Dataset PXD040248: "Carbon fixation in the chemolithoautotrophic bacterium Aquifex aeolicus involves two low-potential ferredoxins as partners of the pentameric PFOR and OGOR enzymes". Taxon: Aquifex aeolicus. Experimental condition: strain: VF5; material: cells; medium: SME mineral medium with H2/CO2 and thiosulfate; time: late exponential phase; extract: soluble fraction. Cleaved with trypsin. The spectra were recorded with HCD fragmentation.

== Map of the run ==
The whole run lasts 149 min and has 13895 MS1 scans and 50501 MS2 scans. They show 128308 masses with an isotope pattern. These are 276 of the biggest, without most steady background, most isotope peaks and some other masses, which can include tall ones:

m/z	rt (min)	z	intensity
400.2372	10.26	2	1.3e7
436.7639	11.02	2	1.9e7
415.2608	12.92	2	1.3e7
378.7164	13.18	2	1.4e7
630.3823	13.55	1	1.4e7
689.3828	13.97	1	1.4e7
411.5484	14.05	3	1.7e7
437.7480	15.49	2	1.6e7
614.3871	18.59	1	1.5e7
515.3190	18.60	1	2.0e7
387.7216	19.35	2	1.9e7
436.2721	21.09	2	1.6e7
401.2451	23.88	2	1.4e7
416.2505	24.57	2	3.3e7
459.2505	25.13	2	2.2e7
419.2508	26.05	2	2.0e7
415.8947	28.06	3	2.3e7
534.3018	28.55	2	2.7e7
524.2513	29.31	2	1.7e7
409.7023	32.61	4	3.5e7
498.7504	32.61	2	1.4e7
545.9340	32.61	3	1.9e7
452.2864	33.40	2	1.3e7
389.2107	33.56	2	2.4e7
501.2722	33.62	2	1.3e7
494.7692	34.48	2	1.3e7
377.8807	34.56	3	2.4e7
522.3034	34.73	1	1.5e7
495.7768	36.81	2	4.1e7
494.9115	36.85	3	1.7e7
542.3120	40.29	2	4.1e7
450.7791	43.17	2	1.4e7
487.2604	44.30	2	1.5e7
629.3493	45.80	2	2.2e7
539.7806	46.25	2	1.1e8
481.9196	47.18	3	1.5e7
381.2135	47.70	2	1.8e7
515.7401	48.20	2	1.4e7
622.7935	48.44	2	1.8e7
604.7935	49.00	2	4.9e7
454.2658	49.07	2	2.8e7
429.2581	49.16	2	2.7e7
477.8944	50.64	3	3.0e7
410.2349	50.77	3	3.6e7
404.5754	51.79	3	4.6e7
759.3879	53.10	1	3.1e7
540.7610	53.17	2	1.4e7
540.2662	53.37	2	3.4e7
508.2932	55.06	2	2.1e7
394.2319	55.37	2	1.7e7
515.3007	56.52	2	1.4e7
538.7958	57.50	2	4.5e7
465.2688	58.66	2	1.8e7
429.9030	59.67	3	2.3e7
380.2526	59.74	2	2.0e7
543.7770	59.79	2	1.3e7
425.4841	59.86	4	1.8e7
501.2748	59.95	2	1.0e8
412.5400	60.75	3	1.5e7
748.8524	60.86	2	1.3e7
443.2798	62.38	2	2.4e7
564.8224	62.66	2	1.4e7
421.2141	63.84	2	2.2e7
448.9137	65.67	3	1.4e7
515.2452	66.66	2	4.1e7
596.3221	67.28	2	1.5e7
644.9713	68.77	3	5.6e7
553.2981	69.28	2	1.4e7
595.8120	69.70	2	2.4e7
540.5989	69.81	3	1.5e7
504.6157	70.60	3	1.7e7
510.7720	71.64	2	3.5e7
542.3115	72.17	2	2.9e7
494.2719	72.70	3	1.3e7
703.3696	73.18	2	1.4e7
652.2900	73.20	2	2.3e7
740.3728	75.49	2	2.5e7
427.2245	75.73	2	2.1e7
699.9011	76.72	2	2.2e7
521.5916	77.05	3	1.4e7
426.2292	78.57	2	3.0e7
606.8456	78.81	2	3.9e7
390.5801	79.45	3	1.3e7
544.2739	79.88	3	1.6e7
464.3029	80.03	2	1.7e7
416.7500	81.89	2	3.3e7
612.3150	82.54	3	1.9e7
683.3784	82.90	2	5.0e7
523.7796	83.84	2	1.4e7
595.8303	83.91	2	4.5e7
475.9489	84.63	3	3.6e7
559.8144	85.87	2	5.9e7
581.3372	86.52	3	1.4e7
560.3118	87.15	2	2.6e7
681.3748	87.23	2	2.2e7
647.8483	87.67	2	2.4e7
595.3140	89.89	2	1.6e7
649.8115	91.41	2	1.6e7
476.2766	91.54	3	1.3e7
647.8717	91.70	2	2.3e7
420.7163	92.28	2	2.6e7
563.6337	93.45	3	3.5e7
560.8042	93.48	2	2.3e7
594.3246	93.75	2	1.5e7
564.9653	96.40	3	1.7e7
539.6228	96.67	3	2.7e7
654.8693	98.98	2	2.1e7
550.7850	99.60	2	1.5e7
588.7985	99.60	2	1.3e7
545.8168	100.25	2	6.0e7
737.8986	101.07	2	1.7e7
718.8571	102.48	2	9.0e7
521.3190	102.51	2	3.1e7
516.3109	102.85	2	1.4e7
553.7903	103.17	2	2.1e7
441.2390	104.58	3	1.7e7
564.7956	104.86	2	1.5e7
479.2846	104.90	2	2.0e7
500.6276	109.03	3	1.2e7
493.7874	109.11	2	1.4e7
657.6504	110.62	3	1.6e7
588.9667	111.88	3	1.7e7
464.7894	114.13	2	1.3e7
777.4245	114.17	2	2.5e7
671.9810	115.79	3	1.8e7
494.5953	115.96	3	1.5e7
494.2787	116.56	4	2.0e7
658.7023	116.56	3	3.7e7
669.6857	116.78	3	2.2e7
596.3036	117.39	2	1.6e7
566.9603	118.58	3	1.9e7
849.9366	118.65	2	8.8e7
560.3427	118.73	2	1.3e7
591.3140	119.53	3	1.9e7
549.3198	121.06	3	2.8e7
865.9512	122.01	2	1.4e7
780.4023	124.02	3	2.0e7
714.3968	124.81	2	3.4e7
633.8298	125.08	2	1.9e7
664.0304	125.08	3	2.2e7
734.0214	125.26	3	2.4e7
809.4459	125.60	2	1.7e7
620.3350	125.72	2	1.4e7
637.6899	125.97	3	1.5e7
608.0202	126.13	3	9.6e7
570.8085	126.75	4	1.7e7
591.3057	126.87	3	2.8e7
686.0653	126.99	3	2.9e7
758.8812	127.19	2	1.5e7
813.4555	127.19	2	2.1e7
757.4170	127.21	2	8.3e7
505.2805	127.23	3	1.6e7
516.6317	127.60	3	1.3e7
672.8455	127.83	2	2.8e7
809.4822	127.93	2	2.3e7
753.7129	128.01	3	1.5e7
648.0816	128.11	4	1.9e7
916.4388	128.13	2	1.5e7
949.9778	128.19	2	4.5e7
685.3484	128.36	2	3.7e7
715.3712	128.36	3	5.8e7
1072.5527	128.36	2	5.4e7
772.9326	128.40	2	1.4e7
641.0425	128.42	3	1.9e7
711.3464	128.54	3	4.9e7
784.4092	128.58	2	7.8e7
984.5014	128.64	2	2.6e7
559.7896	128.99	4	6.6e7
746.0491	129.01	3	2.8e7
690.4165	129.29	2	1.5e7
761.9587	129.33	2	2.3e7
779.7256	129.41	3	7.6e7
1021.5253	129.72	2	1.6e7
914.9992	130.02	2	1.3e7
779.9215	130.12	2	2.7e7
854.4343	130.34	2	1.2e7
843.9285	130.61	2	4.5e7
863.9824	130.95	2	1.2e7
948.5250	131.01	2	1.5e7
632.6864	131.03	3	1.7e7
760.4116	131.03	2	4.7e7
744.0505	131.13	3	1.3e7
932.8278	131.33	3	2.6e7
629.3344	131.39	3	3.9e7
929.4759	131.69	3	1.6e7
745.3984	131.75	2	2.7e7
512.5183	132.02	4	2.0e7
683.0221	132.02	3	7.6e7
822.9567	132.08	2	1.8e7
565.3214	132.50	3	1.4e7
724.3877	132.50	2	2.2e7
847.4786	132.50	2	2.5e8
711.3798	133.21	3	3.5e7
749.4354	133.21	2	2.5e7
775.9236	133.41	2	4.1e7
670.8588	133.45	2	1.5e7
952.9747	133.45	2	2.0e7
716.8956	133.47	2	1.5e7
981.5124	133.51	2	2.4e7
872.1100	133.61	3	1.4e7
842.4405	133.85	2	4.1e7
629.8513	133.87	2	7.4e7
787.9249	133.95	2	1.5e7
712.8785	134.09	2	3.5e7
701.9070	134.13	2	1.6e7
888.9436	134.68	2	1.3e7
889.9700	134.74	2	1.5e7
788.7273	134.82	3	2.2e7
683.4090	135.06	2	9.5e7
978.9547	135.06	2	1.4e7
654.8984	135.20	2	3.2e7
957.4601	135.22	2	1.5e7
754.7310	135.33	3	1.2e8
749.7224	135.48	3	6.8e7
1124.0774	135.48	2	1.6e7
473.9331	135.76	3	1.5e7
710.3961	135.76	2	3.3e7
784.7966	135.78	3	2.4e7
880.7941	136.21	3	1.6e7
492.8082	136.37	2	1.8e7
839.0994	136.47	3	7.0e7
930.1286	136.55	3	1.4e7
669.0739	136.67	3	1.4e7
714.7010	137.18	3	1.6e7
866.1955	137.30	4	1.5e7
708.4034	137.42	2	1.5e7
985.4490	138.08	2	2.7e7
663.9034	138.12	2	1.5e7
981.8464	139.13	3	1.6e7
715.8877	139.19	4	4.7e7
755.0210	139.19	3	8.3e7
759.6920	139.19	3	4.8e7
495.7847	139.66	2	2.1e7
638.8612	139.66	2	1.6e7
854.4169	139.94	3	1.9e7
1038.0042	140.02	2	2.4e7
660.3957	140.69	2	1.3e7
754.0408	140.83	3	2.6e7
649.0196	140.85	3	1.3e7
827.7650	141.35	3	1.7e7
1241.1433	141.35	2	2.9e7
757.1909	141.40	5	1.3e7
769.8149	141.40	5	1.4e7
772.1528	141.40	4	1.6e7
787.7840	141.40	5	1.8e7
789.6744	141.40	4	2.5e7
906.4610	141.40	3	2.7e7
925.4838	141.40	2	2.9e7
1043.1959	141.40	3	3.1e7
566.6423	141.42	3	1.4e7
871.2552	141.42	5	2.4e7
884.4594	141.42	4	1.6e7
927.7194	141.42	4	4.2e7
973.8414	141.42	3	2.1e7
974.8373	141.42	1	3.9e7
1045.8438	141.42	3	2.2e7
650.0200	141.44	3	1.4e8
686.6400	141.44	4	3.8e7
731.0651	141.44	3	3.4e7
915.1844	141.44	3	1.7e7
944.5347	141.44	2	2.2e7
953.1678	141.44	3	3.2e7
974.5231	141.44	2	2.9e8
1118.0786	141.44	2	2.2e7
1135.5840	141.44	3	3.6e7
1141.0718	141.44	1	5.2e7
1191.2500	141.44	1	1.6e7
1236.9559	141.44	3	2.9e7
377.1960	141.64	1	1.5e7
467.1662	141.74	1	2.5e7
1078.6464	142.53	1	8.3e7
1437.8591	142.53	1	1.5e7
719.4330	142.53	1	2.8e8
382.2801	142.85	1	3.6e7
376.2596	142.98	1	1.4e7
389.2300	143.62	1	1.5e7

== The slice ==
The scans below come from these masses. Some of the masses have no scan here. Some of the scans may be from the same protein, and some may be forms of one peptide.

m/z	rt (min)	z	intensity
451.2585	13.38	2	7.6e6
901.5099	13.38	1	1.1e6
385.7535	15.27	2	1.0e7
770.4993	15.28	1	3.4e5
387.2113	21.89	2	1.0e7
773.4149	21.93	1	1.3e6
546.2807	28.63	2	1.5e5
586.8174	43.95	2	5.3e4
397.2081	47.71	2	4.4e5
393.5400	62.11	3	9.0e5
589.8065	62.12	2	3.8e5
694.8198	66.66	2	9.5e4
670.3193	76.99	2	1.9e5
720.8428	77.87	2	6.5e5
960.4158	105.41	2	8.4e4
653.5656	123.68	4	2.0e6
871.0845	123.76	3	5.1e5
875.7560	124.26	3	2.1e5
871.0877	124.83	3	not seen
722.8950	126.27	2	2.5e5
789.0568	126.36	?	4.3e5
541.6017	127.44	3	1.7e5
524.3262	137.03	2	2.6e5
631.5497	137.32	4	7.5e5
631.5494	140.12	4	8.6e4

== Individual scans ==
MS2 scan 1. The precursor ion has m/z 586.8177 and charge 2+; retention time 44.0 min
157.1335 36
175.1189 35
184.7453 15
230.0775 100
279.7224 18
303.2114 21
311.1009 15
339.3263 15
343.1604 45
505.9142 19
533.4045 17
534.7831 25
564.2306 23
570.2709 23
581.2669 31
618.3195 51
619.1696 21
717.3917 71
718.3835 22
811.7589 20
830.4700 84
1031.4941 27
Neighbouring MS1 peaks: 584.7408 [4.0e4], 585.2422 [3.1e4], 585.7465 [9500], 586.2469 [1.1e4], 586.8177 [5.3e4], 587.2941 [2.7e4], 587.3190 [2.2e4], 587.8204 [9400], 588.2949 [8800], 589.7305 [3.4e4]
Fragment annotation: 175.1189: y1; 343.1604: b4; 717.3917: y7; 830.4700: y8
Candidates:
  GGEVIGVLSADR	more likely than not
Protein: GAF domain-containing protein (ENJ61_01280, A0A7C5Q7A5), if the peptide is right

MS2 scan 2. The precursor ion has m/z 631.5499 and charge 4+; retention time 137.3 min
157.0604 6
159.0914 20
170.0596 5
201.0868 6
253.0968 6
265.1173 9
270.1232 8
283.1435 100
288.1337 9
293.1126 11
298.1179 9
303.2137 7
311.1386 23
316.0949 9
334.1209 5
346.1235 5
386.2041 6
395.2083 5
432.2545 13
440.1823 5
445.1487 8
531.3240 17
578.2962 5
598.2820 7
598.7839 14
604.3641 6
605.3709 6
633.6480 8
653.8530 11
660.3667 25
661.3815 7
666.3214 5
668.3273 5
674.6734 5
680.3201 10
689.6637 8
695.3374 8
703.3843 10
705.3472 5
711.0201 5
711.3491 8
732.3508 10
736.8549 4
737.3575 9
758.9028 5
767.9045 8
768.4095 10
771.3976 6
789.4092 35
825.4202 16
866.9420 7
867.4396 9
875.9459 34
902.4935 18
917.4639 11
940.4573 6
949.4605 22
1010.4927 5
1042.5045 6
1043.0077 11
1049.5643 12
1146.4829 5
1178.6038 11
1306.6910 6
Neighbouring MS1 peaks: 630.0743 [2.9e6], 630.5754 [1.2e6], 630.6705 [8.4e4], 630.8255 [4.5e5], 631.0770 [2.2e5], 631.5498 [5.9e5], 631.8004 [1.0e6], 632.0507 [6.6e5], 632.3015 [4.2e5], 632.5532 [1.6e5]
Fragment annotation: 159.0914: imm W; 265.1173: internal YE-CO; 283.1435: a2; 293.1126: internal YE; 303.2137: y2; 311.1386: b2; 334.1209: internal WM(+15.99); 346.1235: internal TDE; 386.2041: y6-H2O++; 395.2083: y6++; 432.2545: y3; 440.1823: b3; 531.3240: y4; 653.8530: y10++; 660.3667: y5; 695.3374: y16+++; 703.3843: y11++; 758.9028: y12-H2O++; 767.9045: y12++; 768.4095: y12++ isotope; 771.3976: y6-H2O; 789.4092: y6; 825.4202: y13++; 866.9420: y14-H2O++; 867.4396: y14-NH3++; 875.9459: y14++; 902.4935: y7; 917.4639: y15-CH4SO++; 940.4573: y15-H2O++; 949.4605: y15++; 1042.5045: y16++; 1043.0077: y16++ isotope; 1049.5643: y8; 1178.6038: y9; 1306.6910: y10
Candidates:
  FYEWM(+15.99)TDEVKEFLEEVERK	almost certain
Protein: Ferredoxin oxidoreductase beta subunit (forB2, O67230)

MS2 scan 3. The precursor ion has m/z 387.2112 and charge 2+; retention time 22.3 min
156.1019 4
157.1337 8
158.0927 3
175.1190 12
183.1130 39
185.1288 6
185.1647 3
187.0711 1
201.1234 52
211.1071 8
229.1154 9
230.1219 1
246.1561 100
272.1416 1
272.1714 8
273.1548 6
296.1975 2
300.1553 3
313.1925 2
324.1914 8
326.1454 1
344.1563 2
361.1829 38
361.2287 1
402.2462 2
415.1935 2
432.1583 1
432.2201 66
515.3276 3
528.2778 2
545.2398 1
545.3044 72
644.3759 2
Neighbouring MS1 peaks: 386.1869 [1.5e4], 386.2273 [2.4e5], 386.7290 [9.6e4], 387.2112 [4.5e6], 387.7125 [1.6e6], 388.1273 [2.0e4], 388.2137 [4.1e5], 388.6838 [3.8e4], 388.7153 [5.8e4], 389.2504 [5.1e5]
Fragment annotation: 157.1337: internal LA-CO; 158.0927: y1-NH3; 175.1190: y1; 185.1288: internal LA; 187.0711: internal AD; 201.1234: a2; 211.1071: b2-H2O; 229.1154: b2; 246.1561: y2; 273.1548: y5++; 300.1553: internal LAD; 324.1914: b3-H2O; 344.1563: y3-NH3; 361.1829: y3; 415.1935: y4-NH3; 432.2201: y4; 528.2778: y5-NH3; 545.3044: y5; 644.3759: y6
Candidates:
  EVLADAR	almost certain
Protein: Ferredoxin oxidoreductase beta subunit (forB2, O67230)

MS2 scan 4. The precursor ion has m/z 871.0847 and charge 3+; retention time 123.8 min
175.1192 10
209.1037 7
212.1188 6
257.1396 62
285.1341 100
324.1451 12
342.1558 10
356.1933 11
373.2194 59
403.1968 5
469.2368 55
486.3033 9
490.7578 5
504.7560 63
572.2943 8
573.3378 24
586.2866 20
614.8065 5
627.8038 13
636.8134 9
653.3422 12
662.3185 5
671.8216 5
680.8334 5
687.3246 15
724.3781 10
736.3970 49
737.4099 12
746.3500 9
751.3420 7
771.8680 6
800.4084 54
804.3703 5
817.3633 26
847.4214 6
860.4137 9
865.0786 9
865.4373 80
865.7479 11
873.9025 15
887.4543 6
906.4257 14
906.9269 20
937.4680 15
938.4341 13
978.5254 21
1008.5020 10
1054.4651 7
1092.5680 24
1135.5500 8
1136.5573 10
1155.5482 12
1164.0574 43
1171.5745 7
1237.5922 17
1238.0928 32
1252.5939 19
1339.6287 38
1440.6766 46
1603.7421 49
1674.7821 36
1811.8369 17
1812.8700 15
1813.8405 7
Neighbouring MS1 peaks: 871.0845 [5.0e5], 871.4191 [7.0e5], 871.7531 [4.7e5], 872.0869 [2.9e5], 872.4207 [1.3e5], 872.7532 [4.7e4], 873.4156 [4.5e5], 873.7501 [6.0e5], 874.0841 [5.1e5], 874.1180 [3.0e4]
Fragment annotation: 175.1192: y1; 209.1037: internal HA; 257.1396: a2; 285.1341: b2; 324.1451: b3-H2O; 342.1558: b3; 356.1933: y3-NH3; 373.2194: y3; 403.1968: internal FGPT; 469.2368: b8++; 486.3033: y4; 504.7560: b9++; 573.3378: y5; 586.2866: b10++; 627.8038: b11-H2O++; 636.8134: b11++; 687.3246: b6; 736.3970: y6; 751.3420: b13-H2O++; 800.4084: b7; 817.3633: b14++; 865.0786: precursor-H2O+++; 865.4373: y7; 873.9025: b15++; 906.4257: y15++; 906.9269: y15++ isotope; 937.4680: b8; 938.4341: b16++; 978.5254: y8; 1008.5020: b9; 1054.4651: b18-H2O++; 1092.5680: y9; 1135.5500: y19++; 1155.5482: y20-NH3++; 1164.0574: y20++; 1171.5745: b10; 1237.5922: y21++; 1238.0928: y21++ isotope; 1252.5939: y10; 1339.6287: y11; 1440.6766: y12; 1603.7421: y13; 1674.7821: y14; 1811.8369: y15
Candidates:
  HFGPTFIHAYTSC(+57.02)NIEYSIPTR	almost certain
Protein: Ferredoxin oxidoreductase beta subunit (forB2, O67230)

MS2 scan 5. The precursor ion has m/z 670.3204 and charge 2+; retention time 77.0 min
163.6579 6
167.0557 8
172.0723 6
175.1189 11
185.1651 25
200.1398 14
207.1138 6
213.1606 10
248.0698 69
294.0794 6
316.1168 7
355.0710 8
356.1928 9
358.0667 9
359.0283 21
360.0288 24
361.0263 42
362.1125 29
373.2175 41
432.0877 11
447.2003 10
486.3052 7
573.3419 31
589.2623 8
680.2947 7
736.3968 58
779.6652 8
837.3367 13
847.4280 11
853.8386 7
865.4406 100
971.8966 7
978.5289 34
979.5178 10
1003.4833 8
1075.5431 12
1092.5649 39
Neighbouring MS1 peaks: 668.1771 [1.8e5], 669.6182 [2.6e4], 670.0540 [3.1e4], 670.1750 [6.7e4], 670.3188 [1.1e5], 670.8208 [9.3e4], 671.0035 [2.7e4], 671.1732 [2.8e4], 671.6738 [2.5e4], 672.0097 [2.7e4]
Against scan 4, this peptide measures about 1271.61 Da lighter. Shared peaks include scan 4's y1, y3, y4, y5, y6, y7, y8 and y9.
Fragment annotation: 175.1189: y1; 248.0698: b2; 356.1928: y3-NH3; 362.1125: b3; 373.2175: y3; 486.3052: y4; 573.3419: y5; 736.3968: y6; 847.4280: y7-H2O; 865.4406: y7; 978.5289: y8; 1075.5431: y9-NH3; 1092.5649: y9
Candidates:
  SC(+57.02)NIEYSIPTR	almost certain
Protein: Ferredoxin oxidoreductase beta subunit (forB2, O67230)

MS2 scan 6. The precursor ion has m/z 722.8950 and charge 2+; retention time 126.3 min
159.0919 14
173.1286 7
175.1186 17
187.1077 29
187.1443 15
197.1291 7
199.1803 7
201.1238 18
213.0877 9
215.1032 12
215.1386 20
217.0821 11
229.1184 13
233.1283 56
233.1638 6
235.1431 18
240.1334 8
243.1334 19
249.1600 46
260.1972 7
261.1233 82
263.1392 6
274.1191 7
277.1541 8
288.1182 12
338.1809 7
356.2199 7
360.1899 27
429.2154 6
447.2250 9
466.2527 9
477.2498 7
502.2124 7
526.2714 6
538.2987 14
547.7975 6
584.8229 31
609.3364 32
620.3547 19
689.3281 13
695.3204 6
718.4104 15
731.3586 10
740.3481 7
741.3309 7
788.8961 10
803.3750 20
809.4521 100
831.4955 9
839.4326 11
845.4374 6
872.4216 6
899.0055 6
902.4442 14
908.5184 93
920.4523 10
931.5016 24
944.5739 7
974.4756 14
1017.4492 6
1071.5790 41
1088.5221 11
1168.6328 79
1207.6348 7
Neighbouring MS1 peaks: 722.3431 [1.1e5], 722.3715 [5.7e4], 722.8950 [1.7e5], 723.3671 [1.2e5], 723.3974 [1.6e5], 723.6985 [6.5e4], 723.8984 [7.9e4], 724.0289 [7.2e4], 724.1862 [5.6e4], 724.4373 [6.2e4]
Fragment annotation: 173.1286: internal SL-CO; 175.1186: y1; 187.1077: internal VS; 201.1238: internal SL; 233.1283: internal YP-CO; 235.1431: internal YV-CO; 249.1600: a2; 261.1233: internal YP; 263.1392: internal YV; 277.1541: b2; 338.1809: y2; 360.1899: internal PYV; 447.2250: internal PYVS; 538.2987: y4; 584.8229: y10++; 609.3364: y5; 809.4521: y7; 908.5184: y8; 1071.5790: y9; 1168.6328: y10
Candidates:
  LYPYVSLATVYR	almost certain
Protein: Transcriptional regulator (FurR family) (furR1, O67261)

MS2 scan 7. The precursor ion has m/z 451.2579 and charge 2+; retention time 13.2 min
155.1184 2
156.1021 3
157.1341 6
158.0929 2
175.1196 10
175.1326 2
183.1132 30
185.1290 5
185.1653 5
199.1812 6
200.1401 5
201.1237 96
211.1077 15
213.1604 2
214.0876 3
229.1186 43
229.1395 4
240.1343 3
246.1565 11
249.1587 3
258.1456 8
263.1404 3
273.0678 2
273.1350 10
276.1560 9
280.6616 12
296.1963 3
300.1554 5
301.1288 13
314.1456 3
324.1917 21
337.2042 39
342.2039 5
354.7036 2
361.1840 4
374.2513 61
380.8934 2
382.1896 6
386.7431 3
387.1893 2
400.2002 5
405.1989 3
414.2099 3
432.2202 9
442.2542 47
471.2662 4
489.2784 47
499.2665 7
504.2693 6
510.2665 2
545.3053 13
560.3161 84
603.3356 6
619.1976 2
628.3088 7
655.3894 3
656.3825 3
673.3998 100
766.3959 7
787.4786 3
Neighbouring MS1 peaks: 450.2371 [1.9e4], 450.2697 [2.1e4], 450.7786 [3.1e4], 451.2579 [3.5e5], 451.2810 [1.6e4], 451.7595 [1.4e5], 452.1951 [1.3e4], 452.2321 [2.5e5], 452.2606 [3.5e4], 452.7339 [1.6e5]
Relative to scan 3, this peptide measures about 128.09 Da heavier. The peaks in common include scan 3's b2. Shifted by that mass, divided by the ion's charge: that scan's y2 to 374.2513 (y3 here), y3 to 489.2784 (y4 here), y4 to 560.3161 (y5 here), y5 to 673.3998 (y6 here), y5++ to 337.2042 (y6++ here).
Fragment annotation: 157.1341: internal LA-CO; 185.1290: internal LA; 185.1653: internal VL-CO; 201.1237: a2; 211.1077: b2-H2O; 213.1604: internal VL; 229.1186: b2; 280.6616: y5++; 300.1554: internal LAD; 324.1917: b3-H2O; 337.2042: y6++; 342.2039: b3; 374.2513: y3; 414.2099: internal ADAR; 442.2542: precursor-H2O++; 471.2662: y4-H2O; 489.2784: y4; 560.3161: y5; 655.3894: y6-H2O; 673.3998: y6
Candidates:
  EVLADARK	almost certain
Protein: Ferredoxin oxidoreductase beta subunit (forB2, O67230)

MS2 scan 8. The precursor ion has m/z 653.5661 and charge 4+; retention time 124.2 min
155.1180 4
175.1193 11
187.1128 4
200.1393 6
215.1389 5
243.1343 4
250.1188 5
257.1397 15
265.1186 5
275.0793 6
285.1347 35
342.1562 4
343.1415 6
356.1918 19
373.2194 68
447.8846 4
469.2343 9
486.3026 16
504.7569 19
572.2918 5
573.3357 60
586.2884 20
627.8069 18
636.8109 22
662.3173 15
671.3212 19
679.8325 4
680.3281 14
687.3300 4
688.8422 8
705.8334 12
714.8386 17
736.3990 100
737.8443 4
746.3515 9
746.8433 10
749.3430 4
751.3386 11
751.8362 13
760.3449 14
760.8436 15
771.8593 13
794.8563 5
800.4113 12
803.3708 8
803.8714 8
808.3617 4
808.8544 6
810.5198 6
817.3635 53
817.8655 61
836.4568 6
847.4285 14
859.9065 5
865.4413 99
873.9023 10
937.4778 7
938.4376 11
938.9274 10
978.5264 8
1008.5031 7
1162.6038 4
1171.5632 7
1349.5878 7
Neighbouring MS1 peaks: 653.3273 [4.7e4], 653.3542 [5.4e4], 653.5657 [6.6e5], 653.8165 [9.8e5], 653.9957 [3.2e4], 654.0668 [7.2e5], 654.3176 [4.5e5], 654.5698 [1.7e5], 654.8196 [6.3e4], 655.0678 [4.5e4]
Same neutral mass as scan 4, in a different charge state and at about the same time. The peaks in common include scan 4's b16++, y1, y3, y4, y5, y6, y7 and y8.
Fragment annotation: 175.1193: y1; 187.1128: y3++; 215.1389: internal IE-CO; 243.1343: internal IE; 257.1397: a2; 265.1186: internal YT; 275.0793: internal C(+57.02)N; 285.1347: b2; 342.1562: b3; 356.1918: y3-NH3; 373.2194: y3; 469.2343: b8++; 486.3026: y4; 504.7569: b9++; 573.3357: y5; 586.2884: b10++; 627.8069: b11-H2O++; 636.8109: b11++; 671.3212: b12-H2O++; 680.3281: b12++; 687.3300: b6; 736.3990: y6; 751.3386: b13-H2O++; 751.8362: b13-H2O++ isotope; 760.3449: b13++; 760.8436: b13++ isotope; 800.4113: b7; 808.3617: b14-H2O++; 808.8544: b14-NH3++; 817.3635: b14++; 817.8655: b14++ isotope; 847.4285: y7-H2O; 865.4413: y7; 873.9023: b15++; 937.4778: b8; 938.4376: b16++; 978.5264: y8; 1008.5031: b9; 1171.5632: b10
Candidates:
  HFGPTFIHAYTSC(+57.02)NIEYSIPTR	almost certain
Protein: Ferredoxin oxidoreductase beta subunit (forB2, O67230)

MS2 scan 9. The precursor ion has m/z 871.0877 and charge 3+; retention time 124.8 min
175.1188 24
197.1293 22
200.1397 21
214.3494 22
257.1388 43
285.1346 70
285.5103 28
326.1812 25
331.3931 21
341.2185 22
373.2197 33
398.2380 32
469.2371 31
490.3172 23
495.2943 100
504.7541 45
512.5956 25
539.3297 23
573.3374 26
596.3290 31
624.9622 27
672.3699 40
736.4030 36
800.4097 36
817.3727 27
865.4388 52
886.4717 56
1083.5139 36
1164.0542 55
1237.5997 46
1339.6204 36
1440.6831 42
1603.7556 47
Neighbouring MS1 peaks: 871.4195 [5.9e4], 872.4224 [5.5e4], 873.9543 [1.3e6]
Same neutral mass as scan 8, at another charge. Shared peaks include scan 8's b8++, b9++, b14++, y1, y3, y5, y6 and y7.
Fragment annotation: 175.1188: y1; 257.1388: a2; 285.1346: b2; 373.2197: y3; 469.2371: b8++; 504.7541: b9++; 573.3374: y5; 736.4030: y6; 800.4097: b7; 817.3727: b14++; 865.4388: y7; 1164.0542: y20++; 1237.5997: y21++; 1339.6204: y11; 1440.6831: y12; 1603.7556: y13
Candidates:
  HFGPTFIHAYTSC(+57.02)NIEYSIPTR	almost certain
Protein: Ferredoxin oxidoreductase beta subunit (forB2, O67230)

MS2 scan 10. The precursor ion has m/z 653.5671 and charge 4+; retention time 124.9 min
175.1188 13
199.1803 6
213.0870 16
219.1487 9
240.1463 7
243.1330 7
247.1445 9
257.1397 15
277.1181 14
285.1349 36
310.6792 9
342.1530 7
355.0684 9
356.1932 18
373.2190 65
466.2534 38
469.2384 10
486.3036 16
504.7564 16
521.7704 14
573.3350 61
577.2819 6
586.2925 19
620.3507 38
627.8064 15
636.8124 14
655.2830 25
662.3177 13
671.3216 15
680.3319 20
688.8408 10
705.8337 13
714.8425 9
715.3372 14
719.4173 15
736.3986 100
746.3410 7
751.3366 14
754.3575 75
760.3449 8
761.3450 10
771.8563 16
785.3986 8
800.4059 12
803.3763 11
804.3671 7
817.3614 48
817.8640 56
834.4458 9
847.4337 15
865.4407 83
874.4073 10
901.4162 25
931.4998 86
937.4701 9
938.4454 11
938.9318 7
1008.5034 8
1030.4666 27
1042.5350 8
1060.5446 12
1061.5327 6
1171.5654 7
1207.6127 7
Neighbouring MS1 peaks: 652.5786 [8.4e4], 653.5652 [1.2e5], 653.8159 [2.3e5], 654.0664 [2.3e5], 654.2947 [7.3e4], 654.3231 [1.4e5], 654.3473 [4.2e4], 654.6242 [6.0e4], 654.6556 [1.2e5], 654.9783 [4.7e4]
Same neutral mass as scan 9, at another charge and at about the same time. The peaks in common include scan 9's b8++, b9++, b14++, y1, y3, y5, y6 and y7.
Fragment annotation: 175.1188: y1; 243.1330: internal IE; 257.1397: a2; 285.1349: b2; 342.1530: b3; 356.1932: y3-NH3; 373.2190: y3; 469.2384: b8++; 486.3036: y4; 504.7564: b9++; 573.3350: y5; 577.2819: b10-H2O++; 586.2925: b10++; 627.8064: b11-H2O++; 636.8124: b11++; 671.3216: b12-H2O++; 680.3319: b12++; 736.3986: y6; 751.3366: b13-H2O++; 760.3449: b13++; 800.4059: b7; 817.3614: b14++; 817.8640: b14++ isotope; 847.4337: y7-H2O; 865.4407: y7; 937.4701: b8; 1008.5034: b9; 1171.5654: b10
Candidates:
  HFGPTFIHAYTSC(+57.02)NIEYSIPTR	almost certain
Protein: Ferredoxin oxidoreductase beta subunit (forB2, O67230)

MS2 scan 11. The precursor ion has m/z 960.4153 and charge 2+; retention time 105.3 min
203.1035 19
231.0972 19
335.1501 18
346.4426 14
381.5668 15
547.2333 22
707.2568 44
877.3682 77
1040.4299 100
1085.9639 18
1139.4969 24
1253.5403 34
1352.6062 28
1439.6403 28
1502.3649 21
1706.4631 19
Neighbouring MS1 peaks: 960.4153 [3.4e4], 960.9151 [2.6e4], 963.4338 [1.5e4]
Fragment annotation: 203.1035: a2; 231.0972: b2; 335.1501: y2; 547.2333: y4; 707.2568: y5; 877.3682: y7; 1040.4299: y8; 1139.4969: y9; 1253.5403: y10; 1352.6062: y11; 1439.6403: y12
Candidates:
  TESYSVNVYGIC(+57.02)PDC(+57.02)R	almost certain
Protein: Transcriptional regulator (FurR family) (furR1, O67261)

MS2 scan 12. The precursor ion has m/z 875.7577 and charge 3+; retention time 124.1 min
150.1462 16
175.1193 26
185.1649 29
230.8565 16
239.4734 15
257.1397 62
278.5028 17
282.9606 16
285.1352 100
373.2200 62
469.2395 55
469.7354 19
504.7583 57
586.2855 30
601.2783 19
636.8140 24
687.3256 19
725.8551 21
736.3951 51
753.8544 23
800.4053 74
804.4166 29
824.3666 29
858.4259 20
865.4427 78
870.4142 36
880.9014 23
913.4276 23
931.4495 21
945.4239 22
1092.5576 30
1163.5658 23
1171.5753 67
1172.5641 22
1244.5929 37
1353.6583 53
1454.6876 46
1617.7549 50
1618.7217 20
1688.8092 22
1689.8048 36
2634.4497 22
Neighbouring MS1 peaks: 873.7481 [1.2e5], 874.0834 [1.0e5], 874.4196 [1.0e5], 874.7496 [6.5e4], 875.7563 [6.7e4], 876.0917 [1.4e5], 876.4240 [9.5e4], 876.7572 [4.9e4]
Relative to scan 9, this peptide measures about 14.01 Da heavier. Recurring here: scan 9's b2, b7, b8++, b9++, y1, y3, y6 and y7. Moved by the same mass, divided by the ion's charge: that scan's b14++ to 824.3666, y11 to 1353.6583, y12 to 1454.6876, y13 to 1617.7549, y21++ to 1244.5929.
Fragment annotation: 175.1193: y1; 257.1397: a2; 285.1352: b2; 373.2200: y3; 469.2395: b8++; 504.7583: b9++; 586.2855: b10++; 636.8140: b11++; 687.3256: b6; 736.3951: y6; 800.4053: b7; 824.3666: b14++; 865.4427: y7; 880.9014: b15++; 913.4276: y15++; 945.4239: b16++; 1092.5576: y9; 1171.5753: b10; 1244.5929: y21++; 1353.6583: y11; 1454.6876: y12; 1617.7549: y13; 1688.8092: y14; 1689.8048: y14 isotope
Candidates:
  HFGPTFIHAYTSC(+71.04)NIEYSIPTR	more likely than not
Protein: Ferredoxin oxidoreductase beta subunit (forB2, O67230), if the peptide is right

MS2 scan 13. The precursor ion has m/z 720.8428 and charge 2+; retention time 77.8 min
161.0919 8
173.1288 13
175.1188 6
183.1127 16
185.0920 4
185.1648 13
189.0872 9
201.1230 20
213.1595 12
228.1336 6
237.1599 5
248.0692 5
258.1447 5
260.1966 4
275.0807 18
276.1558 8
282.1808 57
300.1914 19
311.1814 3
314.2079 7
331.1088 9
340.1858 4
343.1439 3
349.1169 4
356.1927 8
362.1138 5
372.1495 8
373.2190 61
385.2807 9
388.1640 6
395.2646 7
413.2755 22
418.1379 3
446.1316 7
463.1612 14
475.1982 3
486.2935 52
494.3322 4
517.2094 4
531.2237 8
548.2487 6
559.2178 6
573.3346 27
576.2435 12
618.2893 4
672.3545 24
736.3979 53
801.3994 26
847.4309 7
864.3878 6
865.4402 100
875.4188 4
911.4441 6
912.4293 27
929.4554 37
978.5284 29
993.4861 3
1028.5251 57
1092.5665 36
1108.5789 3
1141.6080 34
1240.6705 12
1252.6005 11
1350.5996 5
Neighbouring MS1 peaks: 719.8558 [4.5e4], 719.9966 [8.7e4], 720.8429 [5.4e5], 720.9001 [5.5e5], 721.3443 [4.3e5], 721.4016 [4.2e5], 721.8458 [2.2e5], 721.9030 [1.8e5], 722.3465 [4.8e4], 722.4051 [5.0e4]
Compared with scan 5, this peptide measures about 101.04 Da heavier. The peaks in common include that scan's y1, y3, y5, y6, y7, y8 and y9. Shifted by that mass: that scan's b2 to 349.1169 (b3 here), b3 to 463.1612 (b4 here).
Fragment annotation: 161.0919: a2; 173.1288: internal SI-CO; 175.1188: y1; 183.1127: internal SI-H2O; 189.0872: b2; 201.1230: internal SI; 228.1336: internal NI; 248.0692: internal SC(+57.02); 275.0807: internal C(+57.02)N; 331.1088: b3-H2O; 349.1169: b3; 356.1927: y3-NH3; 362.1138: internal SC(+57.02)N; 373.2190: y3; 388.1640: internal C(+57.02)NI; 446.1316: b4-NH3; 463.1612: b4; 475.1982: internal SC(+57.02)NI; 517.2094: internal C(+57.02)NIE; 548.2487: a5; 559.2178: b5-NH3; 573.3346: y5; 576.2435: b5; 618.2893: y10-NH3++; 736.3979: y6; 847.4309: y7-H2O; 865.4402: y7; 978.5284: y8; 1092.5665: y9; 1252.6005: y10
Candidates:
  TSC(+57.02)NIEYSIPTR	almost certain
Protein: Ferredoxin oxidoreductase beta subunit (forB2, O67230)

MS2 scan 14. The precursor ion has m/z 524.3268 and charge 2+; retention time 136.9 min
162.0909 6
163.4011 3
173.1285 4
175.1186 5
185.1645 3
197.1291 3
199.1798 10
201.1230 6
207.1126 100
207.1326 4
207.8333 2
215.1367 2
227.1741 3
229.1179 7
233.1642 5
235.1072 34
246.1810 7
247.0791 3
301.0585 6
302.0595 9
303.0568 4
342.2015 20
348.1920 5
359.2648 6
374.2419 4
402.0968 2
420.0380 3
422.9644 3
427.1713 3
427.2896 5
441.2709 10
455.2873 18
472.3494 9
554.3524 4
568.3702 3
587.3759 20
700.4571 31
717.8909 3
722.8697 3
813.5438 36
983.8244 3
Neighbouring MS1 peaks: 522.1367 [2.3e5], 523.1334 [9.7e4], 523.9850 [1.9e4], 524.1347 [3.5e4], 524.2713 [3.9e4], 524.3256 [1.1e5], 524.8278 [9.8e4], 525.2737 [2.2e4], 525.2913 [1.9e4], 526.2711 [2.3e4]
Fragment annotation: 199.1798: internal LI-CO; 201.1230: internal ID-CO; 207.1126: a2; 227.1741: internal LI; 229.1179: internal ID; 235.1072: b2; 246.1810: y2; 342.2015: internal LID; 348.1920: b3; 359.2648: y3; 374.2419: internal FLI; 441.2709: internal DLLV; 455.2873: internal LIDL; 472.3494: y4; 587.3759: y5; 700.4571: y6; 813.5438: y7
Candidates:
  SFLIDLLVK	almost certain
Protein: 6-phosphogluconate dehydrogenase (gnd, O66788)

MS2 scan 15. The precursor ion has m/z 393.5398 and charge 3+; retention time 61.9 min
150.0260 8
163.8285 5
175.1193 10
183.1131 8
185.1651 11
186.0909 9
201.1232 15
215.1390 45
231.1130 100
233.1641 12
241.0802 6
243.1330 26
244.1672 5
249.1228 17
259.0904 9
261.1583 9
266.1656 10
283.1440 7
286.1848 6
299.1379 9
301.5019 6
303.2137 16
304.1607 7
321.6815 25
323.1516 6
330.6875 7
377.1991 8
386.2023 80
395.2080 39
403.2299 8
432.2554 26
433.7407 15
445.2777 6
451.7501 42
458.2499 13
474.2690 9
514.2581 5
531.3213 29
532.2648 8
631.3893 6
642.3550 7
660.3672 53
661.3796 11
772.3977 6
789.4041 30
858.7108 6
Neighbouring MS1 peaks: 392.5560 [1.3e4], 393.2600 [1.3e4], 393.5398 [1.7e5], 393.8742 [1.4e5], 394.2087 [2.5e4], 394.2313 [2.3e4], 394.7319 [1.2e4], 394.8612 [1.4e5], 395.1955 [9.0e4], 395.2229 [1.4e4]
Against scan 2, this peptide measures about 1344.57 Da lighter. The peaks in common include that scan's y2, y3, y4, y5, y6 and y6++.
Fragment annotation: 215.1390: internal LE-CO; 233.1641: internal FL-CO; 241.0802: internal EE-H2O; 243.1330: internal LE; 249.1228: a2; 259.0904: internal EE; 261.1583: internal FL; 266.1656: y4++; 286.1848: y2-NH3; 301.5019: y7+++; 303.2137: y2; 321.6815: y5-H2O++; 330.6875: y5++; 386.2023: y6-H2O++; 395.2080: y6++; 432.2554: y3; 451.7501: y7++; 514.2581: internal EVER; 531.3213: y4; 642.3550: y5-H2O; 660.3672: y5; 789.4041: y6
Candidates:
  EFLEEVERK	almost certain
Protein: Ferredoxin oxidoreductase beta subunit (forB2, O67230)

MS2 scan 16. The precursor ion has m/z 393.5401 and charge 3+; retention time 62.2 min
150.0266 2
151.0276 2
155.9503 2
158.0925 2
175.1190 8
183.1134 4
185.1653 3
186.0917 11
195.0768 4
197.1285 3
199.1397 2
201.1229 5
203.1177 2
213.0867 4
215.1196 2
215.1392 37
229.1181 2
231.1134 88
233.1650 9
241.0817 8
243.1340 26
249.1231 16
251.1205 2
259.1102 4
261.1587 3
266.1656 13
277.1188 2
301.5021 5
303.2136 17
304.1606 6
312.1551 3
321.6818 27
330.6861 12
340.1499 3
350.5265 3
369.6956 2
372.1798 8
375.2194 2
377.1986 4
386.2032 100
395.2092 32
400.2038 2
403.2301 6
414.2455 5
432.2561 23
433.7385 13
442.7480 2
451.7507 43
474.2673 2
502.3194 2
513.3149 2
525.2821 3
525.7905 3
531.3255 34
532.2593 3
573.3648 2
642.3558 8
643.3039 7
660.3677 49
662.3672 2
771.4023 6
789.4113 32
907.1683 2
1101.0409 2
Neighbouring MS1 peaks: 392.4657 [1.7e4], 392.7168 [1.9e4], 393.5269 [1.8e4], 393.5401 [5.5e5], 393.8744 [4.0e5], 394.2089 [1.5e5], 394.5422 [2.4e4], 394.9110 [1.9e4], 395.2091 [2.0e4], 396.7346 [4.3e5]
The same precursor as scan 15 and at about the same time. Recurring here: that scan's y4, y4++, y5, y5++, y6, y6++, y7++ and y7+++.
Fragment annotation: 201.1229: internal EV-CO; 215.1392: internal LE-CO; 229.1181: internal EV; 233.1650: internal FL-CO; 243.1340: internal LE; 249.1231: a2; 259.1102: b2-H2O; 261.1587: internal FL; 266.1656: y4++; 277.1188: b2; 301.5021: y7+++; 303.2136: y2; 321.6818: y5-H2O++; 330.6861: y5++; 350.5265: y8+++; 386.2032: y6-H2O++; 395.2092: y6++; 414.2455: y3-H2O; 432.2561: y3; 442.7480: y7-H2O++; 451.7507: y7++; 513.3149: y4-H2O; 525.2821: y8++; 531.3255: y4; 642.3558: y5-H2O; 660.3677: y5; 771.4023: y6-H2O; 789.4113: y6
Candidates:
  EFLEEVERK	almost certain
Protein: Ferredoxin oxidoreductase beta subunit (forB2, O67230)

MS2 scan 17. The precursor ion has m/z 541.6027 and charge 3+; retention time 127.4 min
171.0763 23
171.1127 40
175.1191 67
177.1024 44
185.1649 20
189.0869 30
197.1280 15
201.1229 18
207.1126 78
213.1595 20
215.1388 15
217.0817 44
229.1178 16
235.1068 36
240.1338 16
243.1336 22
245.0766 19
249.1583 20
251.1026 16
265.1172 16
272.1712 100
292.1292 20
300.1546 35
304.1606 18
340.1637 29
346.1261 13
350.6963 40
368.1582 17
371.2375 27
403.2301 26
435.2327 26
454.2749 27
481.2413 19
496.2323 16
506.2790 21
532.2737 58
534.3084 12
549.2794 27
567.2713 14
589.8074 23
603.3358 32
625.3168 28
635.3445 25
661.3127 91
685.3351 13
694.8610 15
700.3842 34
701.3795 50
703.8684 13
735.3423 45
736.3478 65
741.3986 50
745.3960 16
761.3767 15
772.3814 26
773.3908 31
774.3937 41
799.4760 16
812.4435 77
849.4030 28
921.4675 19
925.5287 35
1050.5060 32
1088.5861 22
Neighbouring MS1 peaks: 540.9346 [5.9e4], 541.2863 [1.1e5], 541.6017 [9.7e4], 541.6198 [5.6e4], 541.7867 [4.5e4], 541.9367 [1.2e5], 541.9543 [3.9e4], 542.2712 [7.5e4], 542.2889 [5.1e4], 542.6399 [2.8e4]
Fragment annotation: 175.1191: y1; 189.0869: a2; 217.0817: b2; 304.1606: y2; 346.1261: b3; 403.2301: y3; 532.2737: y4; 589.8074: y9++; 661.3127: y5; 694.8610: y11-H2O++; 703.8684: y11++; 761.3767: y12++; 774.3937: y6; 849.4030: b7; 921.4675: y7; 1050.5060: y8
Candidates:
  TDEVKEFLEEVER	almost certain
Protein: Ferredoxin oxidoreductase beta subunit (forB2, O67230)

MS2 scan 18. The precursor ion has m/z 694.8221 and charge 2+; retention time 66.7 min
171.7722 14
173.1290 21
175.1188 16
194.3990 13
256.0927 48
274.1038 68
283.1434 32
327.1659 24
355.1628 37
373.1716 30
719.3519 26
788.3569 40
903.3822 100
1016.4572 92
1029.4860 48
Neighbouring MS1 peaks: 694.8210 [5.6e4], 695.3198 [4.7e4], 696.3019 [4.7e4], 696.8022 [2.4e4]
Fragment annotation: 256.0927: b3-H2O; 274.1038: b3; 355.1628: b4-H2O; 373.1716: b4; 788.3569: y7; 903.3822: y8; 1016.4572: y9
Candidates:
  GDTVIDGGNSYYK	highly likely
Protein: 6-phosphogluconate dehydrogenase (gnd, O66788)

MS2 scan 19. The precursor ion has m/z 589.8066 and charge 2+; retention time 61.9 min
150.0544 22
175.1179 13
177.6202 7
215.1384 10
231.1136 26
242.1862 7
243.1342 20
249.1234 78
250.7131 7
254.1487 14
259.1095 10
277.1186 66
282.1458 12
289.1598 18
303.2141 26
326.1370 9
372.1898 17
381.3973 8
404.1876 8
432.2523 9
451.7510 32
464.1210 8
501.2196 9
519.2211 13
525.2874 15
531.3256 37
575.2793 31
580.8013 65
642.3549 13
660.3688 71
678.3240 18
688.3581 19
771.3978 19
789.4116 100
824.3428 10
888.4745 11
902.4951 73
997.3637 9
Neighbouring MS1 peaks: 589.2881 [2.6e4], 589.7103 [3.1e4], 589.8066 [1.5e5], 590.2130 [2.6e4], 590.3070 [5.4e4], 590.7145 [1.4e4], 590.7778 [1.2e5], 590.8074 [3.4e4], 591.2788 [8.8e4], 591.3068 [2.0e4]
The same neutral mass as scan 16, in a different charge state and at about the same time. Shared peaks include that scan's b2, y2, y3, y4, y5, y6, y7++ and y8++.
Fragment annotation: 215.1384: internal LE-CO; 243.1342: internal LE; 249.1234: a2; 259.1095: b2-H2O; 277.1186: b2; 303.2141: y2; 372.1898: b3-H2O; 432.2523: y3; 451.7510: y7++; 525.2874: y8++; 531.3256: y4; 580.8013: precursor-H2O++; 642.3549: y5-H2O; 660.3688: y5; 771.3978: y6-H2O; 789.4116: y6; 902.4951: y7
Candidates:
  EFLEEVERK	almost certain
Protein: Ferredoxin oxidoreductase beta subunit (forB2, O67230)

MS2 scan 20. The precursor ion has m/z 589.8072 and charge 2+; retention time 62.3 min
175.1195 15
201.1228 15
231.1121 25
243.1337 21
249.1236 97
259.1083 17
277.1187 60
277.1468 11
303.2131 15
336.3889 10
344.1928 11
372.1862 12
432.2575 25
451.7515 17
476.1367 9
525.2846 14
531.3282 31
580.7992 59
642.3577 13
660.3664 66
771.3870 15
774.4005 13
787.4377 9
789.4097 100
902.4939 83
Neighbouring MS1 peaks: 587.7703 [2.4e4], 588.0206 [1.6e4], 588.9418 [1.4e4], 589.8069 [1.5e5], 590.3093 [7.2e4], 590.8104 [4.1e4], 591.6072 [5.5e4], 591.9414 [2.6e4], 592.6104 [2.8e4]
The same precursor as scan 19 and at about the same time. The peaks in common include that scan's y2, y3, y4, y5, y6, y7, y7++ and y8++.
Fragment annotation: 243.1337: internal LE; 249.1236: a2; 259.1083: b2-H2O; 277.1187: b2; 303.2131: y2; 372.1862: b3-H2O; 432.2575: y3; 451.7515: y7++; 525.2846: y8++; 531.3282: y4; 580.7992: precursor-H2O++; 642.3577: y5-H2O; 660.3664: y5; 789.4097: y6; 902.4939: y7
Candidates:
  EFLEEVERK	almost certain
Protein: Ferredoxin oxidoreductase beta subunit (forB2, O67230)

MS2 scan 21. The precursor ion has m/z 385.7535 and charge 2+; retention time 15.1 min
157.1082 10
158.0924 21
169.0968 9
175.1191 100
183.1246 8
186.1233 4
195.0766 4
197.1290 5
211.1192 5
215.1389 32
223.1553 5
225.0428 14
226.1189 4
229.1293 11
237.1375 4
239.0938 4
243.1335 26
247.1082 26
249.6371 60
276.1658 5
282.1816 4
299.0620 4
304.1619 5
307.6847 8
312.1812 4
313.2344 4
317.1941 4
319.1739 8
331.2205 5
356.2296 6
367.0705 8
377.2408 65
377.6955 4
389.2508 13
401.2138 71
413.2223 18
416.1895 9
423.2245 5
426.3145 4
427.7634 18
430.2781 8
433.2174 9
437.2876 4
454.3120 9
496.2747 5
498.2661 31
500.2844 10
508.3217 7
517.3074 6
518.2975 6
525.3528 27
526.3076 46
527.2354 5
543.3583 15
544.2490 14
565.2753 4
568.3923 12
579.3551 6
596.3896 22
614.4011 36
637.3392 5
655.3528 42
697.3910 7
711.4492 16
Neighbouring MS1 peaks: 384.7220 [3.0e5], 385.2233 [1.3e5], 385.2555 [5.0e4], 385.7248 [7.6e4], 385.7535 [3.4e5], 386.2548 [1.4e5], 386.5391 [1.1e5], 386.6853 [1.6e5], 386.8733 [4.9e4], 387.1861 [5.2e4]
Fragment annotation: 157.1082: y1-H2O; 158.0924: y1-NH3; 175.1191: y1; 211.1192: b2-NH3; 229.1293: y2-NH3; 313.2344: a3; 317.1941: y3; 377.2408: precursor-NH3++; 430.2781: y4; 437.2876: b4-NH3; 454.3120: b4; 508.3217: b5-NH3; 525.3528: b5; 543.3583: y5; 568.3923: a6; 596.3896: b6; 614.4011: y6
Candidates:
  RAILAAR	almost certain
Protein: Ferredoxin oxidoreductase beta subunit (forB2, O67230)
Likely co-fragmented peptide: GRSDQPQLTR, 3+, precursor 386.54. Ions: 276.1658: y2; 389.2508: y3; 416.1895: b4; 517.3074: y4; 544.2490: b5

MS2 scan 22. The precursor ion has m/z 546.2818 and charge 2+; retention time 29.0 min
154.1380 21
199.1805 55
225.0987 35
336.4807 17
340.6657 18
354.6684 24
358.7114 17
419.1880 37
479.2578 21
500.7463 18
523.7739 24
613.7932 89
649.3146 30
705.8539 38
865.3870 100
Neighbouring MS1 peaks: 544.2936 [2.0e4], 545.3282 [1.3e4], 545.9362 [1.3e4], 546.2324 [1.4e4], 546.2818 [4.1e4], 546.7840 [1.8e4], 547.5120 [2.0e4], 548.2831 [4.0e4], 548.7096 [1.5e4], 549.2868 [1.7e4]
Fragment annotation: none
Candidates: not identified

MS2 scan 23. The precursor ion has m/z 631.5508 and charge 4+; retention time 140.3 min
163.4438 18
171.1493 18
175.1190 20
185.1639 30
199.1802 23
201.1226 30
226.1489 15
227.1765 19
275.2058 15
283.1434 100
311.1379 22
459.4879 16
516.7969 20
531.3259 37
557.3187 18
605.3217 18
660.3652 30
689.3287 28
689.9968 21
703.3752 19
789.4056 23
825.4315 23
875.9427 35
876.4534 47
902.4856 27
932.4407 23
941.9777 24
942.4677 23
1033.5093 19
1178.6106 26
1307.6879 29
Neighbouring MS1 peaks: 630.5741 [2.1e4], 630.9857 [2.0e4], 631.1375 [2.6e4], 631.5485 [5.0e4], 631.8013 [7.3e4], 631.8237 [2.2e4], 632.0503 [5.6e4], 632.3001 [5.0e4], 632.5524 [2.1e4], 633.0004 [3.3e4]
Same precursor as scan 2, but 3 min later. Shared peaks include scan 2's y4, y5, y6, y7, y9, y11++, y13++ and y14++.
Fragment annotation: 283.1434: a2; 311.1379: b2; 531.3259: y4; 660.3652: y5; 703.3752: y11++; 789.4056: y6; 825.4315: y13++; 875.9427: y14++; 902.4856: y7; 1033.5093: y16-H2O++; 1178.6106: y9
Candidates:
  FYEWM(+15.99)TDEVKEFLEEVERK	almost certain
Protein: Ferredoxin oxidoreductase beta subunit (forB2, O67230)

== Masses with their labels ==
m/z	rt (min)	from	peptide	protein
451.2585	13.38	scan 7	EVLADARK	forB2
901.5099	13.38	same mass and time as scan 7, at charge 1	EVLADARK	forB2
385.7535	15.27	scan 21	RAILAAR	forB2
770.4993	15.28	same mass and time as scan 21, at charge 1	RAILAAR	forB2
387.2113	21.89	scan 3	EVLADAR	forB2
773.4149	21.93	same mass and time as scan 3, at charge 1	EVLADAR	forB2
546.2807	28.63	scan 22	unknown	-
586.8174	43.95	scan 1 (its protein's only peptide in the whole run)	GGEVIGVLSADR (uncertain)	GAF domain-containing protein (A0A7C5Q7A5), if the peptide is right (rests on one peptide)
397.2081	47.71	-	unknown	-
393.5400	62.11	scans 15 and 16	EFLEEVERK	forB2
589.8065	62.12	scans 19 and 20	EFLEEVERK	forB2
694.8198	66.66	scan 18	GDTVIDGGNSYYK	gnd
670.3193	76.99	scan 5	SC(+57.02)NIEYSIPTR	forB2
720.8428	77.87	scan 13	TSC(+57.02)NIEYSIPTR	forB2
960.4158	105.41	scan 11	TESYSVNVYGIC(+57.02)PDC(+57.02)R	furR1
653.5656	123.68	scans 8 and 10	HFGPTFIHAYTSC(+57.02)NIEYSIPTR	forB2
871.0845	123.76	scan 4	HFGPTFIHAYTSC(+57.02)NIEYSIPTR	forB2
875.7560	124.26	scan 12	HFGPTFIHAYTSC(+71.04)NIEYSIPTR (uncertain)	forB2, if the peptide is right
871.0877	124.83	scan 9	HFGPTFIHAYTSC(+57.02)NIEYSIPTR	forB2
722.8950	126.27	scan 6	LYPYVSLATVYR	furR1
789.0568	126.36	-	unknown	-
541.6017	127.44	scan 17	TDEVKEFLEEVER	forB2
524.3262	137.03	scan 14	SFLIDLLVK	gnd
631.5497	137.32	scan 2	FYEWM(+15.99)TDEVKEFLEEVERK	forB2
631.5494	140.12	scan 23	FYEWM(+15.99)TDEVKEFLEEVERK	forB2

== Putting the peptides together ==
- Scans 2, 3, 4, 5, 7, 8, 9, 10, 13, 15, 16, 17, 19, 20, 21 and 23: 9 peptides of Ferredoxin oxidoreductase beta subunit (forB2, O67230). These scans cover residues 220-256 and 264-282 of its 289 residues. Scan 12 may belong here too.
- Scans 6 and 11: 2 peptides of Transcriptional regulator (FurR family) (furR1, O67261). These scans cover residues 52-63 and 124-139 of its 144 residues.
- Scans 14 and 18: 2 peptides of 6-phosphogluconate dehydrogenase (gnd, O66788). These scans cover residues 87-99 and 217-225 of its 300 residues.